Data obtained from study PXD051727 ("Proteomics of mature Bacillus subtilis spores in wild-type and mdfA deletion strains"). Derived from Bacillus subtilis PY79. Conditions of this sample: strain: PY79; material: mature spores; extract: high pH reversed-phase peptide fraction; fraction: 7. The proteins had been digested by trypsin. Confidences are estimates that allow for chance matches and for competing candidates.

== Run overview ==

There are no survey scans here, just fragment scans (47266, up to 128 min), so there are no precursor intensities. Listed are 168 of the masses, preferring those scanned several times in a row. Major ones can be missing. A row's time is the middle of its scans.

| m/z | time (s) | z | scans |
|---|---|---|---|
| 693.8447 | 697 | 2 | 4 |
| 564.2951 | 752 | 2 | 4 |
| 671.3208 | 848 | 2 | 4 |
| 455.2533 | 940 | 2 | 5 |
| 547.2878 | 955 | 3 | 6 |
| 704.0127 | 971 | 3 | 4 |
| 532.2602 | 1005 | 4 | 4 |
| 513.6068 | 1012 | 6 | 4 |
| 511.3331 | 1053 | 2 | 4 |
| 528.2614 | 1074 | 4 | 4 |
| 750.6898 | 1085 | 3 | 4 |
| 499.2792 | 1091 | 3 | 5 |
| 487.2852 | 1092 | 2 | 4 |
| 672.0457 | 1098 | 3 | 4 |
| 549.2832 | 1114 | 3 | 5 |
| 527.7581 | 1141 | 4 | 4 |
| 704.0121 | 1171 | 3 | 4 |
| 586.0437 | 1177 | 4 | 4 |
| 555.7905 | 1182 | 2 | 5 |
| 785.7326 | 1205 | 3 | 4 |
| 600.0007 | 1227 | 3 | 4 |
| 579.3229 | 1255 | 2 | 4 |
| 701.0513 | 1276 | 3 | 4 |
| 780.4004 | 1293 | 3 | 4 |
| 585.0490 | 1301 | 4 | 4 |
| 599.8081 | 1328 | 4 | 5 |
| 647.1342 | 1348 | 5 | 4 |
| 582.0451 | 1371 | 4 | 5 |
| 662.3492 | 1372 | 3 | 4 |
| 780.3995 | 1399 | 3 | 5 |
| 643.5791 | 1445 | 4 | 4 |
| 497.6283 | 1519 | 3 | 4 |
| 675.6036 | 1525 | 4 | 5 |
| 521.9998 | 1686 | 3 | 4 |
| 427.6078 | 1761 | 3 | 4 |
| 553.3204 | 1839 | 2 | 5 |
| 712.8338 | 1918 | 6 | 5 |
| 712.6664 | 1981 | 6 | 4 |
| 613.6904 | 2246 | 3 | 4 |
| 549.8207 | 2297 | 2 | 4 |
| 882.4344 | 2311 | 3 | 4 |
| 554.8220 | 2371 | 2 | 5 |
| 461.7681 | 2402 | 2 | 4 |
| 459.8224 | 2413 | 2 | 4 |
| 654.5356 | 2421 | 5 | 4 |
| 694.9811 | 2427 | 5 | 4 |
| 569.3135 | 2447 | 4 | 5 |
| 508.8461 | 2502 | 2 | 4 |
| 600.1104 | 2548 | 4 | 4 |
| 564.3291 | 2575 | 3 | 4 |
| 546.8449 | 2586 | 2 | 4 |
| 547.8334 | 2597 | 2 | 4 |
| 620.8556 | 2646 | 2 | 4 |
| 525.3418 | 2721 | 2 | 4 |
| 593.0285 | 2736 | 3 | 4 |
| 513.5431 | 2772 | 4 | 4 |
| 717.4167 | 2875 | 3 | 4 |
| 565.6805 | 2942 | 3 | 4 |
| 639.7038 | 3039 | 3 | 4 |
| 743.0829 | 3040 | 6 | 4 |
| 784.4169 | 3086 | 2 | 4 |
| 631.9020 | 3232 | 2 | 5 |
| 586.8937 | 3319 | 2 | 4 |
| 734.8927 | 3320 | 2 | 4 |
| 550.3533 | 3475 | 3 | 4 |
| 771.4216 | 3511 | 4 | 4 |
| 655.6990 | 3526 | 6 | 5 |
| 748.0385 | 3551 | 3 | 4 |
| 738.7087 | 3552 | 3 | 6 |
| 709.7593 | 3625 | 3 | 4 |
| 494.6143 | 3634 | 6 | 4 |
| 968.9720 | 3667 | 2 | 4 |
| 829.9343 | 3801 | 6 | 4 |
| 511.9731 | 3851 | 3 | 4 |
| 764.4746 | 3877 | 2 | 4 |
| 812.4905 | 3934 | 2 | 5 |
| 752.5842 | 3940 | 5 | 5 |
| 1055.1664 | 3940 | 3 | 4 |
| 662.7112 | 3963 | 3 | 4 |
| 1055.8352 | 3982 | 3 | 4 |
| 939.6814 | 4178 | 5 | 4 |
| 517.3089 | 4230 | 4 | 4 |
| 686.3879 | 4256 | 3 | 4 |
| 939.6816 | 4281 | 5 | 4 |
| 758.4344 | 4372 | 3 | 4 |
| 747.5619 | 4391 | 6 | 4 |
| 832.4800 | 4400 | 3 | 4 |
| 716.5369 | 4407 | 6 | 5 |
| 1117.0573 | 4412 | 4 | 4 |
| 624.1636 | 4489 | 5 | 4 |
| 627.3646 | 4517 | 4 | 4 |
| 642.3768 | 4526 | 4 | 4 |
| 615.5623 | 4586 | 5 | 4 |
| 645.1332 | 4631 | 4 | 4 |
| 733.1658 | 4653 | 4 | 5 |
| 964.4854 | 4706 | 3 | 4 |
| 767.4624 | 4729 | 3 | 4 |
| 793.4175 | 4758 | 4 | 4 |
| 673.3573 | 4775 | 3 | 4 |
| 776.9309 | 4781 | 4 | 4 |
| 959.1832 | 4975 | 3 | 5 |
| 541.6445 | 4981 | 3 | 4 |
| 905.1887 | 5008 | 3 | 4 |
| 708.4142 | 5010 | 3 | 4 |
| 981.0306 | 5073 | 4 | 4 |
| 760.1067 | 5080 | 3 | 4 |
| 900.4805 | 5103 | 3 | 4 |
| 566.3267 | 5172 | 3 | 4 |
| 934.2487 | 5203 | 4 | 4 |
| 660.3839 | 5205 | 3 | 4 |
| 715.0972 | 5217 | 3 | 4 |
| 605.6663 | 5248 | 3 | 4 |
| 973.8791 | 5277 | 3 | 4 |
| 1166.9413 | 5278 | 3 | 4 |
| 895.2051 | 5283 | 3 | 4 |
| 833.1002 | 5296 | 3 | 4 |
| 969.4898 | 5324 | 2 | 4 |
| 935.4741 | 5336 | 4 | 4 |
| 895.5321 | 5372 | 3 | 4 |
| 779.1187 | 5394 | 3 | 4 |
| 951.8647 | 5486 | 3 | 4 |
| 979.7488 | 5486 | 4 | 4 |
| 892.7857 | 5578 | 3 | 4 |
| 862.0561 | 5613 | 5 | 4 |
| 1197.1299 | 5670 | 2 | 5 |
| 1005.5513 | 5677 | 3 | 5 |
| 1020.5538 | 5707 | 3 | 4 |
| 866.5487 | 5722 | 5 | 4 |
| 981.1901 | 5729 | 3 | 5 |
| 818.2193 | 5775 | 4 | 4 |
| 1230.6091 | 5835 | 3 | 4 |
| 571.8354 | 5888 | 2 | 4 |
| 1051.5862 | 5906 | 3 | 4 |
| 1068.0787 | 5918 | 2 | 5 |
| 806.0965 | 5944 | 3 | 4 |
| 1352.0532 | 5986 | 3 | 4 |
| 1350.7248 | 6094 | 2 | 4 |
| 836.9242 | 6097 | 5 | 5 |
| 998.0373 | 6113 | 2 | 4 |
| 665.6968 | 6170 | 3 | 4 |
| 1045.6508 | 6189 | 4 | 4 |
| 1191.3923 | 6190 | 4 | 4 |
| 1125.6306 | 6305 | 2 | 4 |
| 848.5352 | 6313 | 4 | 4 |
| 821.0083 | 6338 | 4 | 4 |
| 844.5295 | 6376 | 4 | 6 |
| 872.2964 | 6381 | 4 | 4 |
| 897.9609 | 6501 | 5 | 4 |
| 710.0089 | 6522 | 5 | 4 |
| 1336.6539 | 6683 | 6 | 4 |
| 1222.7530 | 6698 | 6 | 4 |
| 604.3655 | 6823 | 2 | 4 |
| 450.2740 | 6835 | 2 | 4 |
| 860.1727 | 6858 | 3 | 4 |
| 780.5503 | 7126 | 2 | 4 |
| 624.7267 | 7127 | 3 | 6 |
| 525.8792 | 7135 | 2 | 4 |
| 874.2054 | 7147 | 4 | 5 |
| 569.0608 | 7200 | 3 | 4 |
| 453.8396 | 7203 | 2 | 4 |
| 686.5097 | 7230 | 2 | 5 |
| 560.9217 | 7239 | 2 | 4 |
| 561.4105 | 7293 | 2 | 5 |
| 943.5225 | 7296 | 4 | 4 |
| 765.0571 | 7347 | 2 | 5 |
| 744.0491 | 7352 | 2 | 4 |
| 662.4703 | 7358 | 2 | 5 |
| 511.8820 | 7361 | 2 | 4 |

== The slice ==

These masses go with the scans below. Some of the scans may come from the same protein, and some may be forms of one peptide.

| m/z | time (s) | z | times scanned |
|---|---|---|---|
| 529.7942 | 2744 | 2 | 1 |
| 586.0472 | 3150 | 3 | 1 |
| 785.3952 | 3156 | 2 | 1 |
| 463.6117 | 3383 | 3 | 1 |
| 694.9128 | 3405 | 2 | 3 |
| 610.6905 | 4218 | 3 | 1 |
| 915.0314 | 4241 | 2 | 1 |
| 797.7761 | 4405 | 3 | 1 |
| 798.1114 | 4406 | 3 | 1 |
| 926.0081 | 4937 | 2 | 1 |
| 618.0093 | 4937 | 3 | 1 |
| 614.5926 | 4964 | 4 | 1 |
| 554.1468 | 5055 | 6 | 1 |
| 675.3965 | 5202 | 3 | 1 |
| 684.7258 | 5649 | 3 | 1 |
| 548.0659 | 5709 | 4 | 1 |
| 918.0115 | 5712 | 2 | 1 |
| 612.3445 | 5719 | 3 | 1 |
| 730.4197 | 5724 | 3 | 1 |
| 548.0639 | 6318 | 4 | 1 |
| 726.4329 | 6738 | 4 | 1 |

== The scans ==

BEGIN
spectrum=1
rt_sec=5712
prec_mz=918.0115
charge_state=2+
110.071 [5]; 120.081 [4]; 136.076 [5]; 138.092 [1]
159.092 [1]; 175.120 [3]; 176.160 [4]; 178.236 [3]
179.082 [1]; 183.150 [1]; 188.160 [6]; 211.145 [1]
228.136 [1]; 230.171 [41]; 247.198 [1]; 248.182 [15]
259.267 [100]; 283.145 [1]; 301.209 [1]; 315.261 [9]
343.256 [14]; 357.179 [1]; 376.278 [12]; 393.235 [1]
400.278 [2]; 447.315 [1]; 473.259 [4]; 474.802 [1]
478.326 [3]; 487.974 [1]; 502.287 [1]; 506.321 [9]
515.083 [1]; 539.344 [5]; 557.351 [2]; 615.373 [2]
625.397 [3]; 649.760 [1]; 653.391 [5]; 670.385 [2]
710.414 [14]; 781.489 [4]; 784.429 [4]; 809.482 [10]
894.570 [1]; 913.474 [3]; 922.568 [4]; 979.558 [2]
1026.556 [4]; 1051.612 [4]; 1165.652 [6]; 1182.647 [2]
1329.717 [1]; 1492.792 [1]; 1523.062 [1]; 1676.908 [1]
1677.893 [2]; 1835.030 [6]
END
Peptide: (tmt)-LYFGVIENMYK(tmt) (confidence 0.99)
Source protein: Uncharacterized zinc protease YmfH (ymfH, O31766)
Ion assignments: {"120.081": "imm(F)", "136.076": "imm(Y)", "230.171": "tag ion", "315.261": "a1", "343.256": "b1", "357.179": "int(IEN)", "376.278": "y1", "478.326": "a2", "506.321": "b2", "539.344": "y2", "625.397": "a3", "653.391": "b3", "670.385": "y3", "710.414": "b4", "781.489": "a5", "784.429": "y4", "809.482": "b5", "894.570": "a6", "913.474": "y5", "922.568": "b6", "1026.556": "y6", "1051.612": "b7", "1165.652": "b8", "1182.647": "y8", "1329.717": "y9", "1492.792": "y10", "1835.030": "precursor"}

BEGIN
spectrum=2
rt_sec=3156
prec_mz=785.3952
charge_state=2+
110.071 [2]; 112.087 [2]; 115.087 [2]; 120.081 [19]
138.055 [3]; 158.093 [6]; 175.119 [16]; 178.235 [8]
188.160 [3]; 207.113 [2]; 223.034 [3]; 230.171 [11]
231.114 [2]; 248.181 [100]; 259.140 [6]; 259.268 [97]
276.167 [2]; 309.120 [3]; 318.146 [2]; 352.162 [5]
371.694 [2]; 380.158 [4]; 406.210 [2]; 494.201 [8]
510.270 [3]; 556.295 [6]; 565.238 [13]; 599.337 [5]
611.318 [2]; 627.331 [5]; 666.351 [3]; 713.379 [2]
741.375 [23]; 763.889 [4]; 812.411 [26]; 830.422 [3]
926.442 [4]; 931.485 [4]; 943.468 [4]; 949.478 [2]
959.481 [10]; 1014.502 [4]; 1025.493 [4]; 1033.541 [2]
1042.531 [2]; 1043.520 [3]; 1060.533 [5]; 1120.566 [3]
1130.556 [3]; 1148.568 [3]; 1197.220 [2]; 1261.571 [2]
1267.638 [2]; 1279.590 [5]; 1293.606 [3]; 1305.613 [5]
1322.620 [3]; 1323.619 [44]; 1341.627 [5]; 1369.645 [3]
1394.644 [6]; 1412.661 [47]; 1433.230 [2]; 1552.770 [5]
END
Peptide: (tmt)-Q(-nh3)GASANAFTSFTR (confidence 0.70)
Source protein: Uncharacterized zinc protease YmfH (ymfH, O31766), if the peptide is right
Ion assignments: {"112.087": "imm(R-NH3)", "120.081": "imm(F)", "158.093": "y1-NH3", "175.119": "y1", "230.171": "tag ion", "259.140": "y2-NH3", "276.167": "y2", "406.210": "y3-NH3", "510.270": "y4", "556.295": "b4", "599.337": "a5", "611.318": "y5", "627.331": "b5", "713.379": "a6", "741.375": "b6", "812.411": "b7", "926.442": "y8-NH3", "931.485": "a8", "943.468": "y8", "959.481": "b8", "1014.502": "y9", "1060.533": "b9"}

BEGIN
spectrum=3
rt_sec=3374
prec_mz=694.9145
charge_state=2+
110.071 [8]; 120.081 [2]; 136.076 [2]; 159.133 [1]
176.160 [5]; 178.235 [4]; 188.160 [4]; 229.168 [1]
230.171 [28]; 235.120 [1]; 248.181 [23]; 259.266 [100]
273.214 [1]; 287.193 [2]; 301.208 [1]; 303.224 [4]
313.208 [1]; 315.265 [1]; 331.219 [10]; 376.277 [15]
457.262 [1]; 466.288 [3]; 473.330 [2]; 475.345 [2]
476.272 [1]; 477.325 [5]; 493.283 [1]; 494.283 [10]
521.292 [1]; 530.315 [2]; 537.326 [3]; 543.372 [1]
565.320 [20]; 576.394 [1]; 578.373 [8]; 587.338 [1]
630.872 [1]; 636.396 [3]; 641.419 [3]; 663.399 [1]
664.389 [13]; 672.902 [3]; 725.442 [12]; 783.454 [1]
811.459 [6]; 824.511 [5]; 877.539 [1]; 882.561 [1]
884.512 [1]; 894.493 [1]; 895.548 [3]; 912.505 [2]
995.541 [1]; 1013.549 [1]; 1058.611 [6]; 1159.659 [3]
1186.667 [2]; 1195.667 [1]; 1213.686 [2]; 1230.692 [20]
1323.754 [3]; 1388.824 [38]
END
Peptide: (tmt)-TYAVFTTK(tmt) (confidence 0.99)
Source protein: Uncharacterized zinc protease YmfH (ymfH, O31766)
Ion assignments: {"120.081": "imm(F)", "136.076": "imm(Y)", "230.171": "tag ion", "303.224": "a1", "331.219": "b1", "376.277": "y1", "466.288": "a2", "476.272": "b2-H2O", "477.325": "y2", "494.283": "b2", "521.292": "y7-NH3 2+", "537.326": "a3", "565.320": "b3", "578.373": "y3", "636.396": "a4", "664.389": "b4", "725.442": "y4", "811.459": "b5", "824.511": "y5", "877.539": "y6-H2O", "884.512": "a6", "894.493": "b6-H2O", "895.548": "y6", "912.505": "b6", "995.541": "b7-H2O", "1013.549": "b7", "1058.611": "y7", "1388.824": "precursor"}

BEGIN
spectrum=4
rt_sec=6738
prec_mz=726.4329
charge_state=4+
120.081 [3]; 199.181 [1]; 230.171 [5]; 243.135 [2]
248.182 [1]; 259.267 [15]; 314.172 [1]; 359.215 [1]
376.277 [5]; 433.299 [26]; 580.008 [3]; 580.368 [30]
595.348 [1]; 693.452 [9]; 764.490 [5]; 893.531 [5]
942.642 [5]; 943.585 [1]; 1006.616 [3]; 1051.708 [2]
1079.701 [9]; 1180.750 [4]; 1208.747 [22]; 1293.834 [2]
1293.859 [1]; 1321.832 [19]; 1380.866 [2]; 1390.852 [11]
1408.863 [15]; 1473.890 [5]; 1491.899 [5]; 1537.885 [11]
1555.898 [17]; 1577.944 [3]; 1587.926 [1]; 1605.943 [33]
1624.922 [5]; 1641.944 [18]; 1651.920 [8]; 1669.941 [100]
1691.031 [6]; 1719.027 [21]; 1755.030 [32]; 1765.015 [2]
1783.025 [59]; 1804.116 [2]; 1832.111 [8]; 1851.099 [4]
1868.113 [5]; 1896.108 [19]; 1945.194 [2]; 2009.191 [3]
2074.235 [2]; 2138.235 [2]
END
Peptide: (tmt)-ELLK(tmt)HELSM(ox)NLLLEALFGK(tmt) as its M+1 isotope (confidence 0.99)
Source protein: Uncharacterized zinc protease YmfH (ymfH, O31766)
Ion assignments: {"120.081": "imm(F)", "230.171": "tag ion", "243.135": "int(EL)", "314.172": "int(LEA)", "359.215": "b1", "376.277": "y1", "433.299": "y2", "580.368": "y3", "693.452": "y4", "764.490": "y5", "893.531": "y6", "942.642": "b4", "1006.616": "y7", "1051.708": "a5", "1079.701": "b5", "1180.750": "a6", "1208.747": "b6", "1293.834": "a7", "1321.832": "b7", "1380.866": "a8", "1390.852": "b8-H2O", "1408.863": "b8", "1491.899": "b9-CH4SO", "1537.885": "b9-H2O", "1555.898": "b9", "1605.943": "b10-CH4SO", "1641.944": "a10", "1651.920": "b10-H2O", "1669.941": "b10", "1719.027": "b11-CH4SO", "1755.030": "a11", "1765.015": "b11-H2O", "1783.025": "b11", "1832.111": "b12-CH4SO", "1868.113": "a12", "1896.108": "b12", "1945.194": "b13-CH4SO", "2009.191": "b13", "2074.235": "b14-CH4SO", "2138.235": "b14"}

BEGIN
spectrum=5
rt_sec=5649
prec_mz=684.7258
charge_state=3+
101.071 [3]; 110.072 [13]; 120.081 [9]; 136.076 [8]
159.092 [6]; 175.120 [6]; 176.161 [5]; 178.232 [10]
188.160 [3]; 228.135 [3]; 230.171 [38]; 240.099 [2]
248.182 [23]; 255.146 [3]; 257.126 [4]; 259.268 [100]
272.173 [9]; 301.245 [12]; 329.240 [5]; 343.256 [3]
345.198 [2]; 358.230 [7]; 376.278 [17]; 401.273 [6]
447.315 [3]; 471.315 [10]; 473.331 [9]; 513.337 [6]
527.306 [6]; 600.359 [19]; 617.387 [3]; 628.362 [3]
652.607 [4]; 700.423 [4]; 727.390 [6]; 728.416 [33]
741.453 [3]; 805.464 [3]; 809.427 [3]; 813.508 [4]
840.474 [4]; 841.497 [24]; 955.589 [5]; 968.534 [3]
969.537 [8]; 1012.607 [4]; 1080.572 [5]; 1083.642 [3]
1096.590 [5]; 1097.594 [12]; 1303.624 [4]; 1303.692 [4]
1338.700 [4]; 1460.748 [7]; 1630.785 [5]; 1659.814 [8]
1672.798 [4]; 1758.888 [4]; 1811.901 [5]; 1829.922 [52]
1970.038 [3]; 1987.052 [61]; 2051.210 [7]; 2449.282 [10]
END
Peptide: (tmt)-QLEQLIQQLNQNVPR as its M+2 isotope (confidence 0.95)
Source protein: Stage 0 sporulation protein J (spo0J, P26497)
Ion assignments: {"101.071": "imm(Q)", "175.120": "y1", "230.171": "tag ion", "255.146": "y2-NH3", "272.173": "y2", "358.230": "b1", "471.315": "b2", "600.359": "b3", "700.423": "a4", "727.390": "y6", "728.416": "b4", "813.508": "a5", "840.474": "y7", "841.497": "b5", "968.534": "y8", "969.537": "y8 M+1", "1096.590": "y9", "1097.594": "y9 M+1"}

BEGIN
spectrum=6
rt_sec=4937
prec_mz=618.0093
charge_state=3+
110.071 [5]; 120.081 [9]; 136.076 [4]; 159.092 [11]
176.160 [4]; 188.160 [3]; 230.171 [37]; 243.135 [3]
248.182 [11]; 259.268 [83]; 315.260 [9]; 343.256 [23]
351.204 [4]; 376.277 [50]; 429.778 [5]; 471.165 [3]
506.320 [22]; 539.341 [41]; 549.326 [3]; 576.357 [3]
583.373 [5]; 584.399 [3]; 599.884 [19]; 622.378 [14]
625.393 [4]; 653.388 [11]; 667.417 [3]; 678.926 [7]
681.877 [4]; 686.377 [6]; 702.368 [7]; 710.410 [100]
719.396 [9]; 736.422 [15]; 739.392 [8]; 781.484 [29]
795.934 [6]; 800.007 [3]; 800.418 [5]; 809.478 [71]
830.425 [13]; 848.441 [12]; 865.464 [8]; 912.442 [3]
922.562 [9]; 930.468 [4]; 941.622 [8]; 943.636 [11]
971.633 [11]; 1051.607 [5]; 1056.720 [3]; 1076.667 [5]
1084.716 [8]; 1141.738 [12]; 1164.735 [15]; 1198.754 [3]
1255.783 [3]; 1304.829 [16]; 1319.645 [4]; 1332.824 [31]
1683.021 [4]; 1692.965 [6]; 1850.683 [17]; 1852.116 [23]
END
Peptide: (tmt)-LYFGVIENM(ox)YK(tmt) as its M+1 isotope (confidence 0.99)
Source protein: Uncharacterized zinc protease YmfH (ymfH, O31766)
Ion assignments: {"120.081": "imm(F)", "136.076": "imm(Y)", "230.171": "tag ion", "243.135": "int(IE)", "315.260": "a1", "343.256": "b1", "376.277": "y1", "506.320": "b2", "539.341": "y2", "622.378": "y3-CH4SO", "625.393": "a3", "653.388": "b3", "686.377": "y3", "710.410": "b4", "736.422": "y4-CH4SO", "781.484": "a5", "800.418": "y4", "809.478": "b5", "865.464": "y5-CH4SO", "912.442": "y5-NH3", "922.562": "b6", "1051.607": "b7"}

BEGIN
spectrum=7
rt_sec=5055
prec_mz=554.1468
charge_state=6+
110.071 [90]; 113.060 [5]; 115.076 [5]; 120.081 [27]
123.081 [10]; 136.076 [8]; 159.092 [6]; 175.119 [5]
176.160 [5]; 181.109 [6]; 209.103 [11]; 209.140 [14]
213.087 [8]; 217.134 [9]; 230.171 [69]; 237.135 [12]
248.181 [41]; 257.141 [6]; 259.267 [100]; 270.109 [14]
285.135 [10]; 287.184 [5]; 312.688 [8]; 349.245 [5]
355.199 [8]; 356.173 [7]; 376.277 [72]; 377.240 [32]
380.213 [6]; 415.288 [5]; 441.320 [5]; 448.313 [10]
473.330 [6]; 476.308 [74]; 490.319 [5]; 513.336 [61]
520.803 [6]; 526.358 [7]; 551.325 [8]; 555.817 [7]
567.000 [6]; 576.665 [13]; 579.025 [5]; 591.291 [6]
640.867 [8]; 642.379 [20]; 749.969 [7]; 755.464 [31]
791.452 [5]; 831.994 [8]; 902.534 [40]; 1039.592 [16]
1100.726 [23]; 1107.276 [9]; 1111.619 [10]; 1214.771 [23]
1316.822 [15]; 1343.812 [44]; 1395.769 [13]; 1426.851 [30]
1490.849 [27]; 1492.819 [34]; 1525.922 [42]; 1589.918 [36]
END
Peptide: (tmt)-FVPLGK(tmt)NEM(ox)VHVPDGIAHFLEHK(tmt) as its M+2 isotope (confidence 0.99)
Source protein: Uncharacterized zinc protease YmfH (ymfH, O31766)
Ion assignments: {"110.071": "imm(H)", "120.081": "imm(F)", "181.109": "int(AH-CO)", "209.103": "int(AH)", "209.140": "int(VH-CO)", "213.087": "int(PD)", "230.171": "tag ion", "237.135": "int(VH)", "257.141": "int(HF-CO)", "270.109": "int(PDG)", "285.135": "int(HF)", "312.688": "y3-H2O 2+", "349.245": "a1", "356.173": "int(AHF)", "376.277": "y1", "377.240": "b1", "415.288": "int(GK(tmt))", "448.313": "a2", "476.308": "b2", "513.336": "y2", "555.817": "y7 2+", "591.291": "int(PDGIAH)", "640.867": "y9 2+", "642.379": "y3", "755.464": "y4", "902.534": "y5", "1039.592": "y6", "1100.726": "b6", "1214.771": "b7", "1343.812": "b8", "1395.769": "y10", "1426.851": "b9-CH4SO", "1490.849": "b9", "1492.819": "y11", "1525.922": "b10-CH4SO", "1589.918": "b10"}

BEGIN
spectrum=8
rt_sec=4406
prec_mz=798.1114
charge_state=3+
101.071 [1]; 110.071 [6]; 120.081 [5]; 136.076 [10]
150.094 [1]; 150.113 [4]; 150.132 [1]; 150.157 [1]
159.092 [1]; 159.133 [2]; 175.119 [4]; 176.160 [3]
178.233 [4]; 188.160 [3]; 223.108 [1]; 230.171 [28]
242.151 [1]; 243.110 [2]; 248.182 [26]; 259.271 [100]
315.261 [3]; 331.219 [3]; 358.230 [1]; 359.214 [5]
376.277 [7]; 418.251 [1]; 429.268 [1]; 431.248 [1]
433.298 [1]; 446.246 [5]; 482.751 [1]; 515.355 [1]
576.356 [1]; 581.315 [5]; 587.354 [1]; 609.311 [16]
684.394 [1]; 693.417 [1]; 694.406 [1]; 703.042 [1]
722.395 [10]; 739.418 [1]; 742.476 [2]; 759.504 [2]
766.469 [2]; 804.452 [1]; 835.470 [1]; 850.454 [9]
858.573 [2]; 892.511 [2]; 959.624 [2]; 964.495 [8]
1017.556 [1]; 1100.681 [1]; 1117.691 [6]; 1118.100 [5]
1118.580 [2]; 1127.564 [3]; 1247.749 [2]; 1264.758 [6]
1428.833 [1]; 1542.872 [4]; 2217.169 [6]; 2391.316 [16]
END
Peptide: (tmt)-ESYLQNYFGTTVNIK(tmt)R as its M+1 isotope (confidence 0.99)
Source protein: Stage 0 sporulation protein J (spo0J, P26497)
Ion assignments: {"101.071": "imm(Q)", "120.081": "imm(F)", "136.076": "imm(Y)", "175.119": "y1", "230.171": "tag ion", "331.219": "a1", "359.214": "b1", "418.251": "a2", "446.246": "b2", "515.355": "y2-NH3", "581.315": "a3", "609.311": "b3", "722.395": "b4", "742.476": "y4-NH3", "759.504": "y4", "835.470": "y12 2+", "850.454": "b5", "858.573": "y5", "959.624": "y6", "964.495": "b6", "1117.691": "y8", "1127.564": "b7", "1264.758": "y9", "2391.316": "precursor"}

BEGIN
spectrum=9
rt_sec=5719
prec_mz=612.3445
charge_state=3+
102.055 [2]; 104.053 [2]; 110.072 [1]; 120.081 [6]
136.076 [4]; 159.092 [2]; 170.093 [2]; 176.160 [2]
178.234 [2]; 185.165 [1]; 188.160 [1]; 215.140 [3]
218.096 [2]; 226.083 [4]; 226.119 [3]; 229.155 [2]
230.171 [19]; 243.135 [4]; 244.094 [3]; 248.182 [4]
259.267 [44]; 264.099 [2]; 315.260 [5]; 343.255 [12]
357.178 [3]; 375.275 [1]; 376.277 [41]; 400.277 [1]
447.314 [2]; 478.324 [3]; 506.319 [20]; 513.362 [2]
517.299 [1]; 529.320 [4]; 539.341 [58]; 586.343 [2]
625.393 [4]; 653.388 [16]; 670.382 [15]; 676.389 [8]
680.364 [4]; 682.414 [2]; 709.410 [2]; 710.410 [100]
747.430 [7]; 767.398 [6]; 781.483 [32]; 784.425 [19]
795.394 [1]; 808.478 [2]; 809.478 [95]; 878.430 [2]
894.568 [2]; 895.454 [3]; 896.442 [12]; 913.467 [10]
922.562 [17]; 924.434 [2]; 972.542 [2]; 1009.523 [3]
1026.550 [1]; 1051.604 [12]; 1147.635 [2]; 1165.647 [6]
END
The same neutral mass as scan 1, at another charge and at about the same time. The peaks in common include scan 1's b7, b8, y1, y2, y3, y4, y5 and y6.
Peptide: (tmt)-LYFGVIENMYK(tmt) (confidence 0.99)
Source protein: Uncharacterized zinc protease YmfH (ymfH, O31766)
Ion assignments: {"102.055": "imm(E)", "104.053": "imm(M)", "120.081": "imm(F)", "136.076": "imm(Y)", "215.140": "int(IE-CO)", "226.083": "int(EN-H2O)", "230.171": "tag ion", "243.135": "int(IE)", "244.094": "int(EN)", "315.260": "a1", "343.255": "b1", "357.178": "int(IEN)", "376.277": "y1", "478.324": "a2", "506.319": "b2", "539.341": "y2", "625.393": "a3", "653.388": "b3", "670.382": "y3", "682.414": "a4", "710.410": "b4", "767.398": "y4-NH3", "781.483": "a5", "784.425": "y4", "809.478": "b5", "894.568": "a6", "895.454": "y5-H2O", "896.442": "y5-NH3", "913.467": "y5", "922.562": "b6", "1009.523": "y6-NH3", "1026.550": "y6", "1051.604": "b7", "1147.635": "b8-H2O", "1165.647": "b8"}

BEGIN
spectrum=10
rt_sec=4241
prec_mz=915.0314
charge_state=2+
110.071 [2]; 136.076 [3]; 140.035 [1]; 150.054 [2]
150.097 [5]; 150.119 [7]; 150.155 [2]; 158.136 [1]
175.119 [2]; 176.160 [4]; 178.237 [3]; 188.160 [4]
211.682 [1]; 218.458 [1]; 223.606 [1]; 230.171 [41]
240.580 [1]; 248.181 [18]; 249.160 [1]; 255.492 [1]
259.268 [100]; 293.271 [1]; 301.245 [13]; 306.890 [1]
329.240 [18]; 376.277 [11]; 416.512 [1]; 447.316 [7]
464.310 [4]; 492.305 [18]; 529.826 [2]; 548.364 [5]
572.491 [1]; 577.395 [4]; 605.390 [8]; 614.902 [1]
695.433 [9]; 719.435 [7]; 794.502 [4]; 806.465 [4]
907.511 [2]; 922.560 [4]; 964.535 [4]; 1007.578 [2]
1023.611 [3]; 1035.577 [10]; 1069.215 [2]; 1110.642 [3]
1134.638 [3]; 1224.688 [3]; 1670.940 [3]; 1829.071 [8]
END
Peptide: (tmt)-VYLNSTGAVFTAK(tmt) (confidence 0.99)
Source protein: Uncharacterized protein YncM (yncM, O31803)
Ion assignments: {"136.076": "imm(Y)", "230.171": "tag ion", "301.245": "a1", "329.240": "b1", "376.277": "y1", "447.316": "y2", "464.310": "a2", "492.305": "b2", "548.364": "y3", "577.395": "a3", "605.390": "b3", "695.433": "y4", "719.435": "b4", "794.502": "y5", "806.465": "b5", "907.511": "b6", "922.560": "y7", "964.535": "b7", "1007.578": "a8", "1023.611": "y8", "1035.577": "b8", "1110.642": "y9", "1134.638": "b9", "1224.688": "y10", "1829.071": "precursor"}

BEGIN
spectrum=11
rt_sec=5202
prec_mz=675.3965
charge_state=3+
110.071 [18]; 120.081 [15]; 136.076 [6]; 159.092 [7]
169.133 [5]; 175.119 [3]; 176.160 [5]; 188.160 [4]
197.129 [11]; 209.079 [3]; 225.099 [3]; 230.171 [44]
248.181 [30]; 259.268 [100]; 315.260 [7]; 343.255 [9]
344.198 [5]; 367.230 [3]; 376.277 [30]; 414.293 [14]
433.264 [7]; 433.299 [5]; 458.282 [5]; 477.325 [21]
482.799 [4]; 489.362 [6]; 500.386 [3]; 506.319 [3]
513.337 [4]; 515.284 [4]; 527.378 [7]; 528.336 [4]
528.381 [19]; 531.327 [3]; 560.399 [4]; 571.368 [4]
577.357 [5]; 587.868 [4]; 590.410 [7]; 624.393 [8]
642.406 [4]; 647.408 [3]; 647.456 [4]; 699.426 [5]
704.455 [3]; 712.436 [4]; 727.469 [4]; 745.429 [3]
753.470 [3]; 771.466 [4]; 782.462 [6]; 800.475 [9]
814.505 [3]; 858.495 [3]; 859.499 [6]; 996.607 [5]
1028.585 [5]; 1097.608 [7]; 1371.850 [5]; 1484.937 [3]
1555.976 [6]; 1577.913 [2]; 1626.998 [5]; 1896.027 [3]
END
Peptide: (tmt)-IDIAGTVES(-h2o)ISHITK(tmt) (confidence 0.85)
Source protein: Uncharacterized zinc protease YmfH (ymfH, O31766)
Ion assignments: {"110.071": "imm(H)", "230.171": "tag ion", "315.260": "a1", "343.255": "b1", "376.277": "y1", "458.282": "b2", "477.325": "y2", "571.368": "b3", "590.410": "y3", "624.393": "b4-H2O", "642.406": "b4", "699.426": "b5", "727.469": "y4", "782.462": "b6-H2O", "800.475": "b6", "814.505": "y5", "996.607": "y7", "1028.585": "b8", "1097.608": "b9"}

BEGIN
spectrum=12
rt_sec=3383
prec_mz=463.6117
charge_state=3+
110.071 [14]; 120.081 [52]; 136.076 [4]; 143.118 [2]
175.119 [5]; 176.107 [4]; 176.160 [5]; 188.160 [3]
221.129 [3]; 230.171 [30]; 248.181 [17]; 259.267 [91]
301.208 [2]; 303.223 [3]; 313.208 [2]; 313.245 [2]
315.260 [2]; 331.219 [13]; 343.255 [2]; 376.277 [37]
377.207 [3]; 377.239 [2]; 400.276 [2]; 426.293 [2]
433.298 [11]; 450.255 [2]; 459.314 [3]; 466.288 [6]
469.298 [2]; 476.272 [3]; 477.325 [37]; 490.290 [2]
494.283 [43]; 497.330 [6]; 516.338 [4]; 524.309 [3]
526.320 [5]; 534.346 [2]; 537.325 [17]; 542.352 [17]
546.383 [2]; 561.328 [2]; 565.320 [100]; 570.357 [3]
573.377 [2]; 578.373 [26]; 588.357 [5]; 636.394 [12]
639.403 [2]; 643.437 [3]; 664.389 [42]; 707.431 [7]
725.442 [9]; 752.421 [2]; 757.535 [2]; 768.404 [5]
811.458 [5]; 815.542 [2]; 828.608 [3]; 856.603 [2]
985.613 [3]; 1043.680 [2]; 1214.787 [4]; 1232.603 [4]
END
The same neutral mass as scan 3, at another charge and at about the same time. Recurring here: that scan's b2, b3, b4, b5, y1, y2, y3 and y4.
Peptide: (tmt)-TYAVFTTK(tmt) (confidence 0.99)
Source protein: Uncharacterized zinc protease YmfH (ymfH, O31766)
Ion assignments: {"120.081": "imm(F)", "136.076": "imm(Y)", "230.171": "tag ion", "303.223": "a1", "331.219": "b1", "376.277": "y1", "459.314": "y2-H2O", "466.288": "a2", "476.272": "b2-H2O", "477.325": "y2", "494.283": "b2", "537.325": "a3", "565.320": "b3", "578.373": "y3", "636.394": "a4", "664.389": "b4", "707.431": "y4-H2O", "725.442": "y4", "811.458": "b5"}

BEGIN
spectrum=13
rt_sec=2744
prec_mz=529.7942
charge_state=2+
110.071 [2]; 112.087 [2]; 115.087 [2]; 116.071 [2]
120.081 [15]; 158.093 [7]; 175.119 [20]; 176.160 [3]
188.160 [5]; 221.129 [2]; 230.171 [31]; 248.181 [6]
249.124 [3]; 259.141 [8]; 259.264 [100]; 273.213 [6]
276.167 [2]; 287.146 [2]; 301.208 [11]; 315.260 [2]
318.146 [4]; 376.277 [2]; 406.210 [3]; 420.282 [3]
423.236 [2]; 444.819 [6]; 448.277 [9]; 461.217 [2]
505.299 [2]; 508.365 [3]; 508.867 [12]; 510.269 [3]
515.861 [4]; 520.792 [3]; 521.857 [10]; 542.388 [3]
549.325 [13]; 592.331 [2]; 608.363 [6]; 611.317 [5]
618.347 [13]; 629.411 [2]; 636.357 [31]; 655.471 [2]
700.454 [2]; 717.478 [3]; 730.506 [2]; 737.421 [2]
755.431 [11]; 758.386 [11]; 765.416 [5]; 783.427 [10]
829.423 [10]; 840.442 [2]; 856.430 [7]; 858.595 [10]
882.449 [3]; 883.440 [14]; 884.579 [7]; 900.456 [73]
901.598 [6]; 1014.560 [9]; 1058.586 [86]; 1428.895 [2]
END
Peptide: (tmt)-AFTSFTR (confidence 0.99)
Source protein: Uncharacterized zinc protease YmfH (ymfH, O31766)
Ion assignments: {"112.087": "imm(R-NH3)", "120.081": "imm(F)", "158.093": "y1-NH3", "175.119": "y1", "230.171": "tag ion", "259.141": "y2-NH3", "273.213": "a1", "276.167": "y2", "301.208": "b1", "406.210": "y3-NH3", "420.282": "a2", "423.236": "y3", "448.277": "b2", "510.269": "y4", "520.792": "precursor-H2O 2+", "549.325": "b3", "608.363": "a4", "611.317": "y5", "618.347": "b4-H2O", "636.357": "b4", "755.431": "a5", "758.386": "y6", "765.416": "b5-H2O", "783.427": "b5", "1058.586": "precursor"}

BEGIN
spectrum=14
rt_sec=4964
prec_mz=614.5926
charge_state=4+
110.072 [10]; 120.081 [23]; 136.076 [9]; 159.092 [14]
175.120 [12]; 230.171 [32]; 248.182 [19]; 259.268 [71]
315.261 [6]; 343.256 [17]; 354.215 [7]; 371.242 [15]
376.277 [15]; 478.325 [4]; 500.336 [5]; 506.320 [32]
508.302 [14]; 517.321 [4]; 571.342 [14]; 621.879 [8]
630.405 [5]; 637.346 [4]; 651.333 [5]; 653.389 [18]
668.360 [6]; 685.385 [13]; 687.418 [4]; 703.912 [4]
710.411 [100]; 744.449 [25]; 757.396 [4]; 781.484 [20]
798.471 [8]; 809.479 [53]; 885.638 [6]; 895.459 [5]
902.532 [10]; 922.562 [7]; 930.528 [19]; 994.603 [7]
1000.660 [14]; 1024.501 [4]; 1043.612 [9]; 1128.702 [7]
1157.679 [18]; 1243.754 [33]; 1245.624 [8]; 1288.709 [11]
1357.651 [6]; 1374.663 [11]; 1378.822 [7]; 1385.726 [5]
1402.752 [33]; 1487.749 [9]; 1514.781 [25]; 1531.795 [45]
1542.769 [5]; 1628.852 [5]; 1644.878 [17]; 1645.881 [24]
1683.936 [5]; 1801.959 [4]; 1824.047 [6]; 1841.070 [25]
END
Peptide: (tmt)-LYFGVIENMYK(tmt)EHPVR as its M+2 isotope (confidence 0.99)
Source protein: Uncharacterized zinc protease YmfH (ymfH, O31766)
Ion assignments: {"110.072": "imm(H)", "120.081": "imm(F)", "136.076": "imm(Y)", "175.120": "y1", "230.171": "tag ion", "315.261": "a1", "343.256": "b1", "354.215": "y3-NH3", "371.242": "y3", "478.325": "a2", "506.320": "b2", "508.302": "y4", "637.346": "y5", "653.389": "b3", "710.411": "b4", "757.396": "y10-H2O 2+", "781.484": "a5", "809.479": "b5", "922.562": "b6", "994.603": "y6", "1288.709": "y8", "1385.726": "y9-NH3", "1402.752": "y9", "1514.781": "y10-NH3", "1531.795": "y10", "1644.878": "y11", "1645.881": "y11 M+1"}

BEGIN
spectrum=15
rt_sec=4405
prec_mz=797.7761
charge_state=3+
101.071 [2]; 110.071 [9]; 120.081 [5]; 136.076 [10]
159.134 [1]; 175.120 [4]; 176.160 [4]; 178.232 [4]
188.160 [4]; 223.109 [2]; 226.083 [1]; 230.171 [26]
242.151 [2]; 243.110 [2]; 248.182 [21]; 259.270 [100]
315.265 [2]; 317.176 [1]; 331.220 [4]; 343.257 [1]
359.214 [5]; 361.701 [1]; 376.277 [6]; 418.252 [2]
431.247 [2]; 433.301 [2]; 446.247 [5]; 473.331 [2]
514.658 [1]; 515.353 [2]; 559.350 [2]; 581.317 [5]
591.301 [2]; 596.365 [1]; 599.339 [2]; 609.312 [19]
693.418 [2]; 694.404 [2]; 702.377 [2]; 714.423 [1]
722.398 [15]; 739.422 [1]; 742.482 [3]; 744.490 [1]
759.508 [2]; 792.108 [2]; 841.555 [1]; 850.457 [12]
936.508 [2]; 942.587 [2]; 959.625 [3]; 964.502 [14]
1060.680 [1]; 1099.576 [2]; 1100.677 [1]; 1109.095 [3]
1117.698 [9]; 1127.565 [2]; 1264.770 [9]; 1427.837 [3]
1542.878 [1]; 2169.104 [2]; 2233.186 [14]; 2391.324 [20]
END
Peptide: (tmt)-ESYLQNYFGTTVNIK(tmt)R (confidence 0.99)
Source protein: Stage 0 sporulation protein J (spo0J, P26497)
Ion assignments: {"101.071": "imm(Q)", "120.081": "imm(F)", "136.076": "imm(Y)", "175.120": "y1", "230.171": "tag ion", "331.220": "a1", "359.214": "b1", "418.252": "a2", "446.247": "b2", "515.353": "y2-NH3", "559.350": "y8 2+", "581.317": "a3", "591.301": "b3-H2O", "609.312": "b3", "694.404": "a4", "714.423": "y10 2+", "722.398": "b4", "742.482": "y4-NH3", "759.508": "y4", "792.108": "precursor-NH3 3+", "841.555": "y5-NH3", "850.457": "b5", "936.508": "a6", "942.587": "y6-NH3", "959.625": "y6", "964.502": "b6", "1060.680": "y7", "1099.576": "a7", "1100.677": "y8-NH3", "1109.095": "b15 2+", "1117.698": "y8", "1127.565": "b7", "1264.770": "y9", "1427.837": "y10", "2391.324": "precursor"}

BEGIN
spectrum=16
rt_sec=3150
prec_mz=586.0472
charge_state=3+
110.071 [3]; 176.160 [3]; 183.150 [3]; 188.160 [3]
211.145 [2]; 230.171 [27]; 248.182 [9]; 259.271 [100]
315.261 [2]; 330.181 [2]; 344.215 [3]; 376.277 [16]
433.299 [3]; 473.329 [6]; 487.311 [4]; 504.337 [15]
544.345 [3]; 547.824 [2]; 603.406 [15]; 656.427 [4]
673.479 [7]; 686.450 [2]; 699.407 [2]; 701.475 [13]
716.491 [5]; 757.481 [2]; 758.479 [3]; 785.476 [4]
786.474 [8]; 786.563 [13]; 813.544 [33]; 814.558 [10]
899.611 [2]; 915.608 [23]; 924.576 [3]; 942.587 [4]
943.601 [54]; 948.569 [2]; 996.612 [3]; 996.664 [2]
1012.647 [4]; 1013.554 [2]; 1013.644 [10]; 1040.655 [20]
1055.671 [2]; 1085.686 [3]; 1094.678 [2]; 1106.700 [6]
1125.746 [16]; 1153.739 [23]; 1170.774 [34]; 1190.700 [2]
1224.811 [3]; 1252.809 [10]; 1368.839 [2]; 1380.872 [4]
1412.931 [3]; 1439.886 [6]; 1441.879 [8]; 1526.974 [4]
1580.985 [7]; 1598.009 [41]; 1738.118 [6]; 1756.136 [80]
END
Peptide: (tmt)-NK(tmt)LEPLVQK(tmt) (confidence 0.99)
Source protein: Stage 0 sporulation protein J (spo0J, P26497)
Ion assignments: {"230.171": "tag ion", "344.215": "b1", "376.277": "y1", "487.311": "y2-NH3", "504.337": "y2", "603.406": "y3", "673.479": "a2", "701.475": "b2", "716.491": "y4", "786.563": "a3", "813.544": "y5", "814.558": "b3", "915.608": "a4", "924.576": "y6-H2O", "942.587": "y6", "943.601": "b4", "1040.655": "b5", "1055.671": "y7", "1125.746": "a6", "1153.739": "b6", "1224.811": "a7", "1252.809": "b7", "1380.872": "b8", "1412.931": "y8", "1756.136": "precursor"}

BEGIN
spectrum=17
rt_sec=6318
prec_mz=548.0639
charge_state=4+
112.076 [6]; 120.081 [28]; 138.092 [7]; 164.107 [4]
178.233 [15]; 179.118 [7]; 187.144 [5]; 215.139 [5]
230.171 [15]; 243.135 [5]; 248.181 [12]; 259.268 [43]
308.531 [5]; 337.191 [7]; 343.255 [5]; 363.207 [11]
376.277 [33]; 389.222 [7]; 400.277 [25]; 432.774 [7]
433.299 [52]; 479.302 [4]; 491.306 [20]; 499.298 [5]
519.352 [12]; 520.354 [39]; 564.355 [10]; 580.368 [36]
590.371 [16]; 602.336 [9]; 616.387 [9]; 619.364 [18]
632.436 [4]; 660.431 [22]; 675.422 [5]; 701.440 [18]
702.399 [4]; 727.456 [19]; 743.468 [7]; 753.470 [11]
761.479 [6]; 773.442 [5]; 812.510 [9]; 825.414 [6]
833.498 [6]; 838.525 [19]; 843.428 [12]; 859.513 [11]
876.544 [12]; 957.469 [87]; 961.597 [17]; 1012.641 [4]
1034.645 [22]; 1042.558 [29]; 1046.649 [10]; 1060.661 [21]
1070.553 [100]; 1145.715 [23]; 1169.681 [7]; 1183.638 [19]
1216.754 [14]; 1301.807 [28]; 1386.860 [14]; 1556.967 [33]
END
Peptide: (tmt)-HELSM(ox)NLLLEALFGK(tmt) (confidence 0.99)
Source protein: Uncharacterized zinc protease YmfH (ymfH, O31766)
Ion assignments: {"120.081": "imm(F)", "230.171": "tag ion", "376.277": "y1", "389.222": "int(ALFG)", "433.299": "y2", "580.368": "y3", "825.414": "b5-H2O", "843.428": "b5", "957.469": "b6", "1042.558": "a7", "1070.553": "b7", "1183.638": "b8"}

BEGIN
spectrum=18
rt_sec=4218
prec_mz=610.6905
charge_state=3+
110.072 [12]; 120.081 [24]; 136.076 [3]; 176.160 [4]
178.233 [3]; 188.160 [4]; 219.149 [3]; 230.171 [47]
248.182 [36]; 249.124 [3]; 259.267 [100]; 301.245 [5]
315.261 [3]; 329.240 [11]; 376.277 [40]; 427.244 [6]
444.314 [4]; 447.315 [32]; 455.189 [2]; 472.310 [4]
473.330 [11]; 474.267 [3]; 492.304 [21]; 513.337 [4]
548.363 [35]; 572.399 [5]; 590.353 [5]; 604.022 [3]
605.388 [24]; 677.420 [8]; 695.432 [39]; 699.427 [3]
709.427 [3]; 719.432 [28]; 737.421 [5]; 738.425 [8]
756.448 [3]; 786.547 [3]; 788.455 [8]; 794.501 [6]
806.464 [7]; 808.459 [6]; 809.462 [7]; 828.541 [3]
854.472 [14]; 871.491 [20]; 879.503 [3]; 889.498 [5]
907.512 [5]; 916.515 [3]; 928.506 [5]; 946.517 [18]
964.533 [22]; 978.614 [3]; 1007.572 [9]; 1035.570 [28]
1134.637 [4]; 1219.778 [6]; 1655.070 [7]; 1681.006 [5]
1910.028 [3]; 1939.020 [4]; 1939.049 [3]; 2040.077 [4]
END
Peptide: (tmt)-VYLNSTGAVFTAK(tmt) as its M+1 isotope (confidence 0.99)
Source protein: Uncharacterized protein YncM (yncM, O31803)
Ion assignments: {"120.081": "imm(F)", "136.076": "imm(Y)", "230.171": "tag ion", "249.124": "int(FT)", "301.245": "a1", "329.240": "b1", "376.277": "y1", "447.315": "y2", "492.304": "b2", "548.363": "y3", "605.388": "b3", "677.420": "y4-H2O", "695.432": "y4", "719.432": "b4", "788.455": "b5-H2O", "794.501": "y5", "806.464": "b5", "889.498": "b6-H2O", "907.512": "b6", "946.517": "b7-H2O", "964.533": "b7", "1007.572": "a8", "1035.570": "b8", "1134.637": "b9"}

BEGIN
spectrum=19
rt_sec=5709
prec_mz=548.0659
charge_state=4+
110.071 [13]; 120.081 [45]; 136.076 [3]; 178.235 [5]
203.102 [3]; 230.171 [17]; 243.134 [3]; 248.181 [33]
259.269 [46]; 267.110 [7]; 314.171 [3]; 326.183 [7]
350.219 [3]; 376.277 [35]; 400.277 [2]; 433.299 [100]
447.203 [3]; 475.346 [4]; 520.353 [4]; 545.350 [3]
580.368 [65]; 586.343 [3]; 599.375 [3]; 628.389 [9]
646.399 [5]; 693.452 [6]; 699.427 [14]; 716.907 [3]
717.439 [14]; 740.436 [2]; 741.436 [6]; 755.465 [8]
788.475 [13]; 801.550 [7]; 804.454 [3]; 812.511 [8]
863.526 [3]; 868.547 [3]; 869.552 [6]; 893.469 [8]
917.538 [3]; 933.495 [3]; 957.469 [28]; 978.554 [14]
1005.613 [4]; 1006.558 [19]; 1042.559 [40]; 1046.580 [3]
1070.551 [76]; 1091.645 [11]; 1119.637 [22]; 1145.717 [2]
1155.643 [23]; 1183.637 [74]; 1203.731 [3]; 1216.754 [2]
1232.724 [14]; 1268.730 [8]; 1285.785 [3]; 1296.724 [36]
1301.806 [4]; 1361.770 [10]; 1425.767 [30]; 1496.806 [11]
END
Same precursor as scan 17, but 10 min earlier. Shared peaks include that scan's b6, b7, b8, y1, y2 and y3.
Peptide: (tmt)-HELSM(ox)NLLLEALFGK(tmt) (confidence 0.99)
Source protein: Uncharacterized zinc protease YmfH (ymfH, O31766)
Ion assignments: {"110.071": "imm(H)", "120.081": "imm(F)", "230.171": "tag ion", "243.134": "int(EL)", "314.171": "int(LEA)", "376.277": "y1", "433.299": "y2", "580.368": "y3", "693.452": "y4", "893.469": "b6-CH4SO", "957.469": "b6", "1006.558": "b7-CH4SO", "1042.559": "a7", "1070.551": "b7", "1119.637": "b8-CH4SO", "1155.643": "a8", "1183.637": "b8", "1232.724": "b9-CH4SO", "1268.730": "a9", "1296.724": "b9", "1361.770": "b10-CH4SO", "1425.767": "b10", "1496.806": "b11"}

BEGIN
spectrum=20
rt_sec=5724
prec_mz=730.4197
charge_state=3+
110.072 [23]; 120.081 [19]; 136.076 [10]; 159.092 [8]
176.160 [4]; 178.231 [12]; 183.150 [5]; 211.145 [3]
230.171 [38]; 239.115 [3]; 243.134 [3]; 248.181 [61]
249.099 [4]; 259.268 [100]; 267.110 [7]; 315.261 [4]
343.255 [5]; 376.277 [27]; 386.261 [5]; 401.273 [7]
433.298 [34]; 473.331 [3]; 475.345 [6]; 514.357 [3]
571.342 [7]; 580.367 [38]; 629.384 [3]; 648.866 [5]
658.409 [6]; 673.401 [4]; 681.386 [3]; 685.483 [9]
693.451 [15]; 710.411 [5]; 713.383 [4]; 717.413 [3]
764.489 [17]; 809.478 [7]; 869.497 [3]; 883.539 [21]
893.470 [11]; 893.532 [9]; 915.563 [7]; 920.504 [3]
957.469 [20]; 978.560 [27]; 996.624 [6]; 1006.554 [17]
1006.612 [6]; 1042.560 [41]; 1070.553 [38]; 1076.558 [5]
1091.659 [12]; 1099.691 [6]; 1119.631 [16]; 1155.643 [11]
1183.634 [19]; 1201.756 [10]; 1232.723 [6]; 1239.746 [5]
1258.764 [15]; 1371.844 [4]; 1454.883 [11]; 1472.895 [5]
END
The same neutral mass as scan 19, in a different charge state and at about the same time. Shared peaks include that scan's b6, b7, b8, y1, y2, y3 and y4.
Peptide: (tmt)-HELSM(ox)NLLLEALFGK(tmt) (confidence 0.99)
Source protein: Uncharacterized zinc protease YmfH (ymfH, O31766)
Ion assignments: {"110.072": "imm(H)", "120.081": "imm(F)", "230.171": "tag ion", "376.277": "y1", "433.298": "y2", "580.367": "y3", "648.866": "b9 2+", "693.451": "y4", "713.383": "b10 2+", "764.489": "y5", "893.470": "b6-CH4SO", "893.532": "y6", "957.469": "b6", "1006.554": "b7-CH4SO", "1006.612": "y7", "1042.560": "a7", "1070.553": "b7", "1155.643": "a8", "1183.634": "b8", "1232.723": "b9-CH4SO"}

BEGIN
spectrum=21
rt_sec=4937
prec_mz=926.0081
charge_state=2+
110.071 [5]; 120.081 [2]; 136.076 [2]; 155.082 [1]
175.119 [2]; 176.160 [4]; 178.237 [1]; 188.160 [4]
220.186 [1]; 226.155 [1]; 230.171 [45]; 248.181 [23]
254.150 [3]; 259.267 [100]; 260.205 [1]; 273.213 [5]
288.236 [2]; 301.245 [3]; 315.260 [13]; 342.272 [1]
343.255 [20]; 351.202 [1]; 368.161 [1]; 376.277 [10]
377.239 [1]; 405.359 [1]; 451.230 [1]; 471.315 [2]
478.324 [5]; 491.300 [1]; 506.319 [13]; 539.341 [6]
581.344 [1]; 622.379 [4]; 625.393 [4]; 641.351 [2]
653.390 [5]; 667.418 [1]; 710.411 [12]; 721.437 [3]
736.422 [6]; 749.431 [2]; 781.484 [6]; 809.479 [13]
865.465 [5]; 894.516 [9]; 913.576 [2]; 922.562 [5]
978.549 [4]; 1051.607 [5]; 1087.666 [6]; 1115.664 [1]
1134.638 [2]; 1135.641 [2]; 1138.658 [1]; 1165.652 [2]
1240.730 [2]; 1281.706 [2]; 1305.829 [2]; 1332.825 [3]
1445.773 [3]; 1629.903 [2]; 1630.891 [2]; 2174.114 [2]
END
Relative to scan 9, the neutral mass is about 15.99 Da heavier. Shared peaks include scan 9's b3, b4, b5, b6, b7, b8, y1 and y2.
Peptide: (tmt)-LYFGVIENM(ox)YK(tmt) (confidence 0.99)
Source protein: Uncharacterized zinc protease YmfH (ymfH, O31766)
Ion assignments: {"120.081": "imm(F)", "136.076": "imm(Y)", "230.171": "tag ion", "315.260": "a1", "343.255": "b1", "368.161": "int(YFG)", "376.277": "y1", "478.324": "a2", "506.319": "b2", "539.341": "y2", "622.379": "y3-CH4SO", "625.393": "a3", "653.390": "b3", "710.411": "b4", "736.422": "y4-CH4SO", "781.484": "a5", "809.479": "b5", "865.465": "y5-CH4SO", "922.562": "b6", "978.549": "y6-CH4SO", "1051.607": "b7", "1134.638": "y8-CH4SO", "1135.641": "y8-CH4SO M+1", "1165.652": "b8", "1281.706": "y9-CH4SO"}

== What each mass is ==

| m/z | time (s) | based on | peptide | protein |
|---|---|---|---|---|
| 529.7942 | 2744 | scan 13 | (tmt)-AFTSFTR | ymfH |
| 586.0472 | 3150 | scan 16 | (tmt)-NK(tmt)LEPLVQK(tmt) | spo0J |
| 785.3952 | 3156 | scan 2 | (tmt)-Q(-nh3)GASANAFTSFTR (uncertain) | ymfH, if the peptide is right |
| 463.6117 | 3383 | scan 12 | (tmt)-TYAVFTTK(tmt) | ymfH |
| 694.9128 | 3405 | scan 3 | (tmt)-TYAVFTTK(tmt) | ymfH |
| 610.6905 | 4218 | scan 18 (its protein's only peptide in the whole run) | (tmt)-VYLNSTGAVFTAK(tmt) as its M+1 isotope | yncM (rests on one peptide) |
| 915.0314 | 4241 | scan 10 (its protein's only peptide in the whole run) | (tmt)-VYLNSTGAVFTAK(tmt) | yncM (rests on one peptide) |
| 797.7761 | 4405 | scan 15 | (tmt)-ESYLQNYFGTTVNIK(tmt)R | spo0J |
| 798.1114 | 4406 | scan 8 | (tmt)-ESYLQNYFGTTVNIK(tmt)R as its M+1 isotope | spo0J |
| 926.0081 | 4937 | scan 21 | (tmt)-LYFGVIENM(ox)YK(tmt) | ymfH |
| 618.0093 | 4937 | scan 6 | (tmt)-LYFGVIENM(ox)YK(tmt) as its M+1 isotope | ymfH |
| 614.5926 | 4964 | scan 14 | (tmt)-LYFGVIENMYK(tmt)EHPVR as its M+2 isotope | ymfH |
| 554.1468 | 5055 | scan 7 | (tmt)-FVPLGK(tmt)NEM(ox)VHVPDGIAHFLEHK(tmt) as its M+2 isotope | ymfH |
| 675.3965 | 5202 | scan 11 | (tmt)-IDIAGTVES(-h2o)ISHITK(tmt) | ymfH |
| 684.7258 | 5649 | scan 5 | (tmt)-QLEQLIQQLNQNVPR as its M+2 isotope | spo0J |
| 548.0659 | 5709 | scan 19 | (tmt)-HELSM(ox)NLLLEALFGK(tmt) | ymfH |
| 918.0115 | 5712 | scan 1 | (tmt)-LYFGVIENMYK(tmt) | ymfH |
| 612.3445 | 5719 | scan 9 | (tmt)-LYFGVIENMYK(tmt) | ymfH |
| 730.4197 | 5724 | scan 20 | (tmt)-HELSM(ox)NLLLEALFGK(tmt) | ymfH |
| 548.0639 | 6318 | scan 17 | (tmt)-HELSM(ox)NLLLEALFGK(tmt) | ymfH |
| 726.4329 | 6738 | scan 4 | (tmt)-ELLK(tmt)HELSM(ox)NLLLEALFGK(tmt) as its M+1 isotope | ymfH |

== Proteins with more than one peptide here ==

- Scans 1, 3, 4, 6, 7, 9, 11, 12, 13, 14, 17, 19, 20 and 21: 8 peptides of Uncharacterized zinc protease YmfH (ymfH, O31766). These scans cover residues 36-43, 51-73, 95-101, 155-185 and 275-293 of its 428 residues. Scan 2 may belong here too.
- Scans 5, 8, 15 and 16: 3 peptides of Stage 0 sporulation protein J (spo0J, P26497). These scans cover residues 189-197, 207-221 and 238-253 of its 282 residues.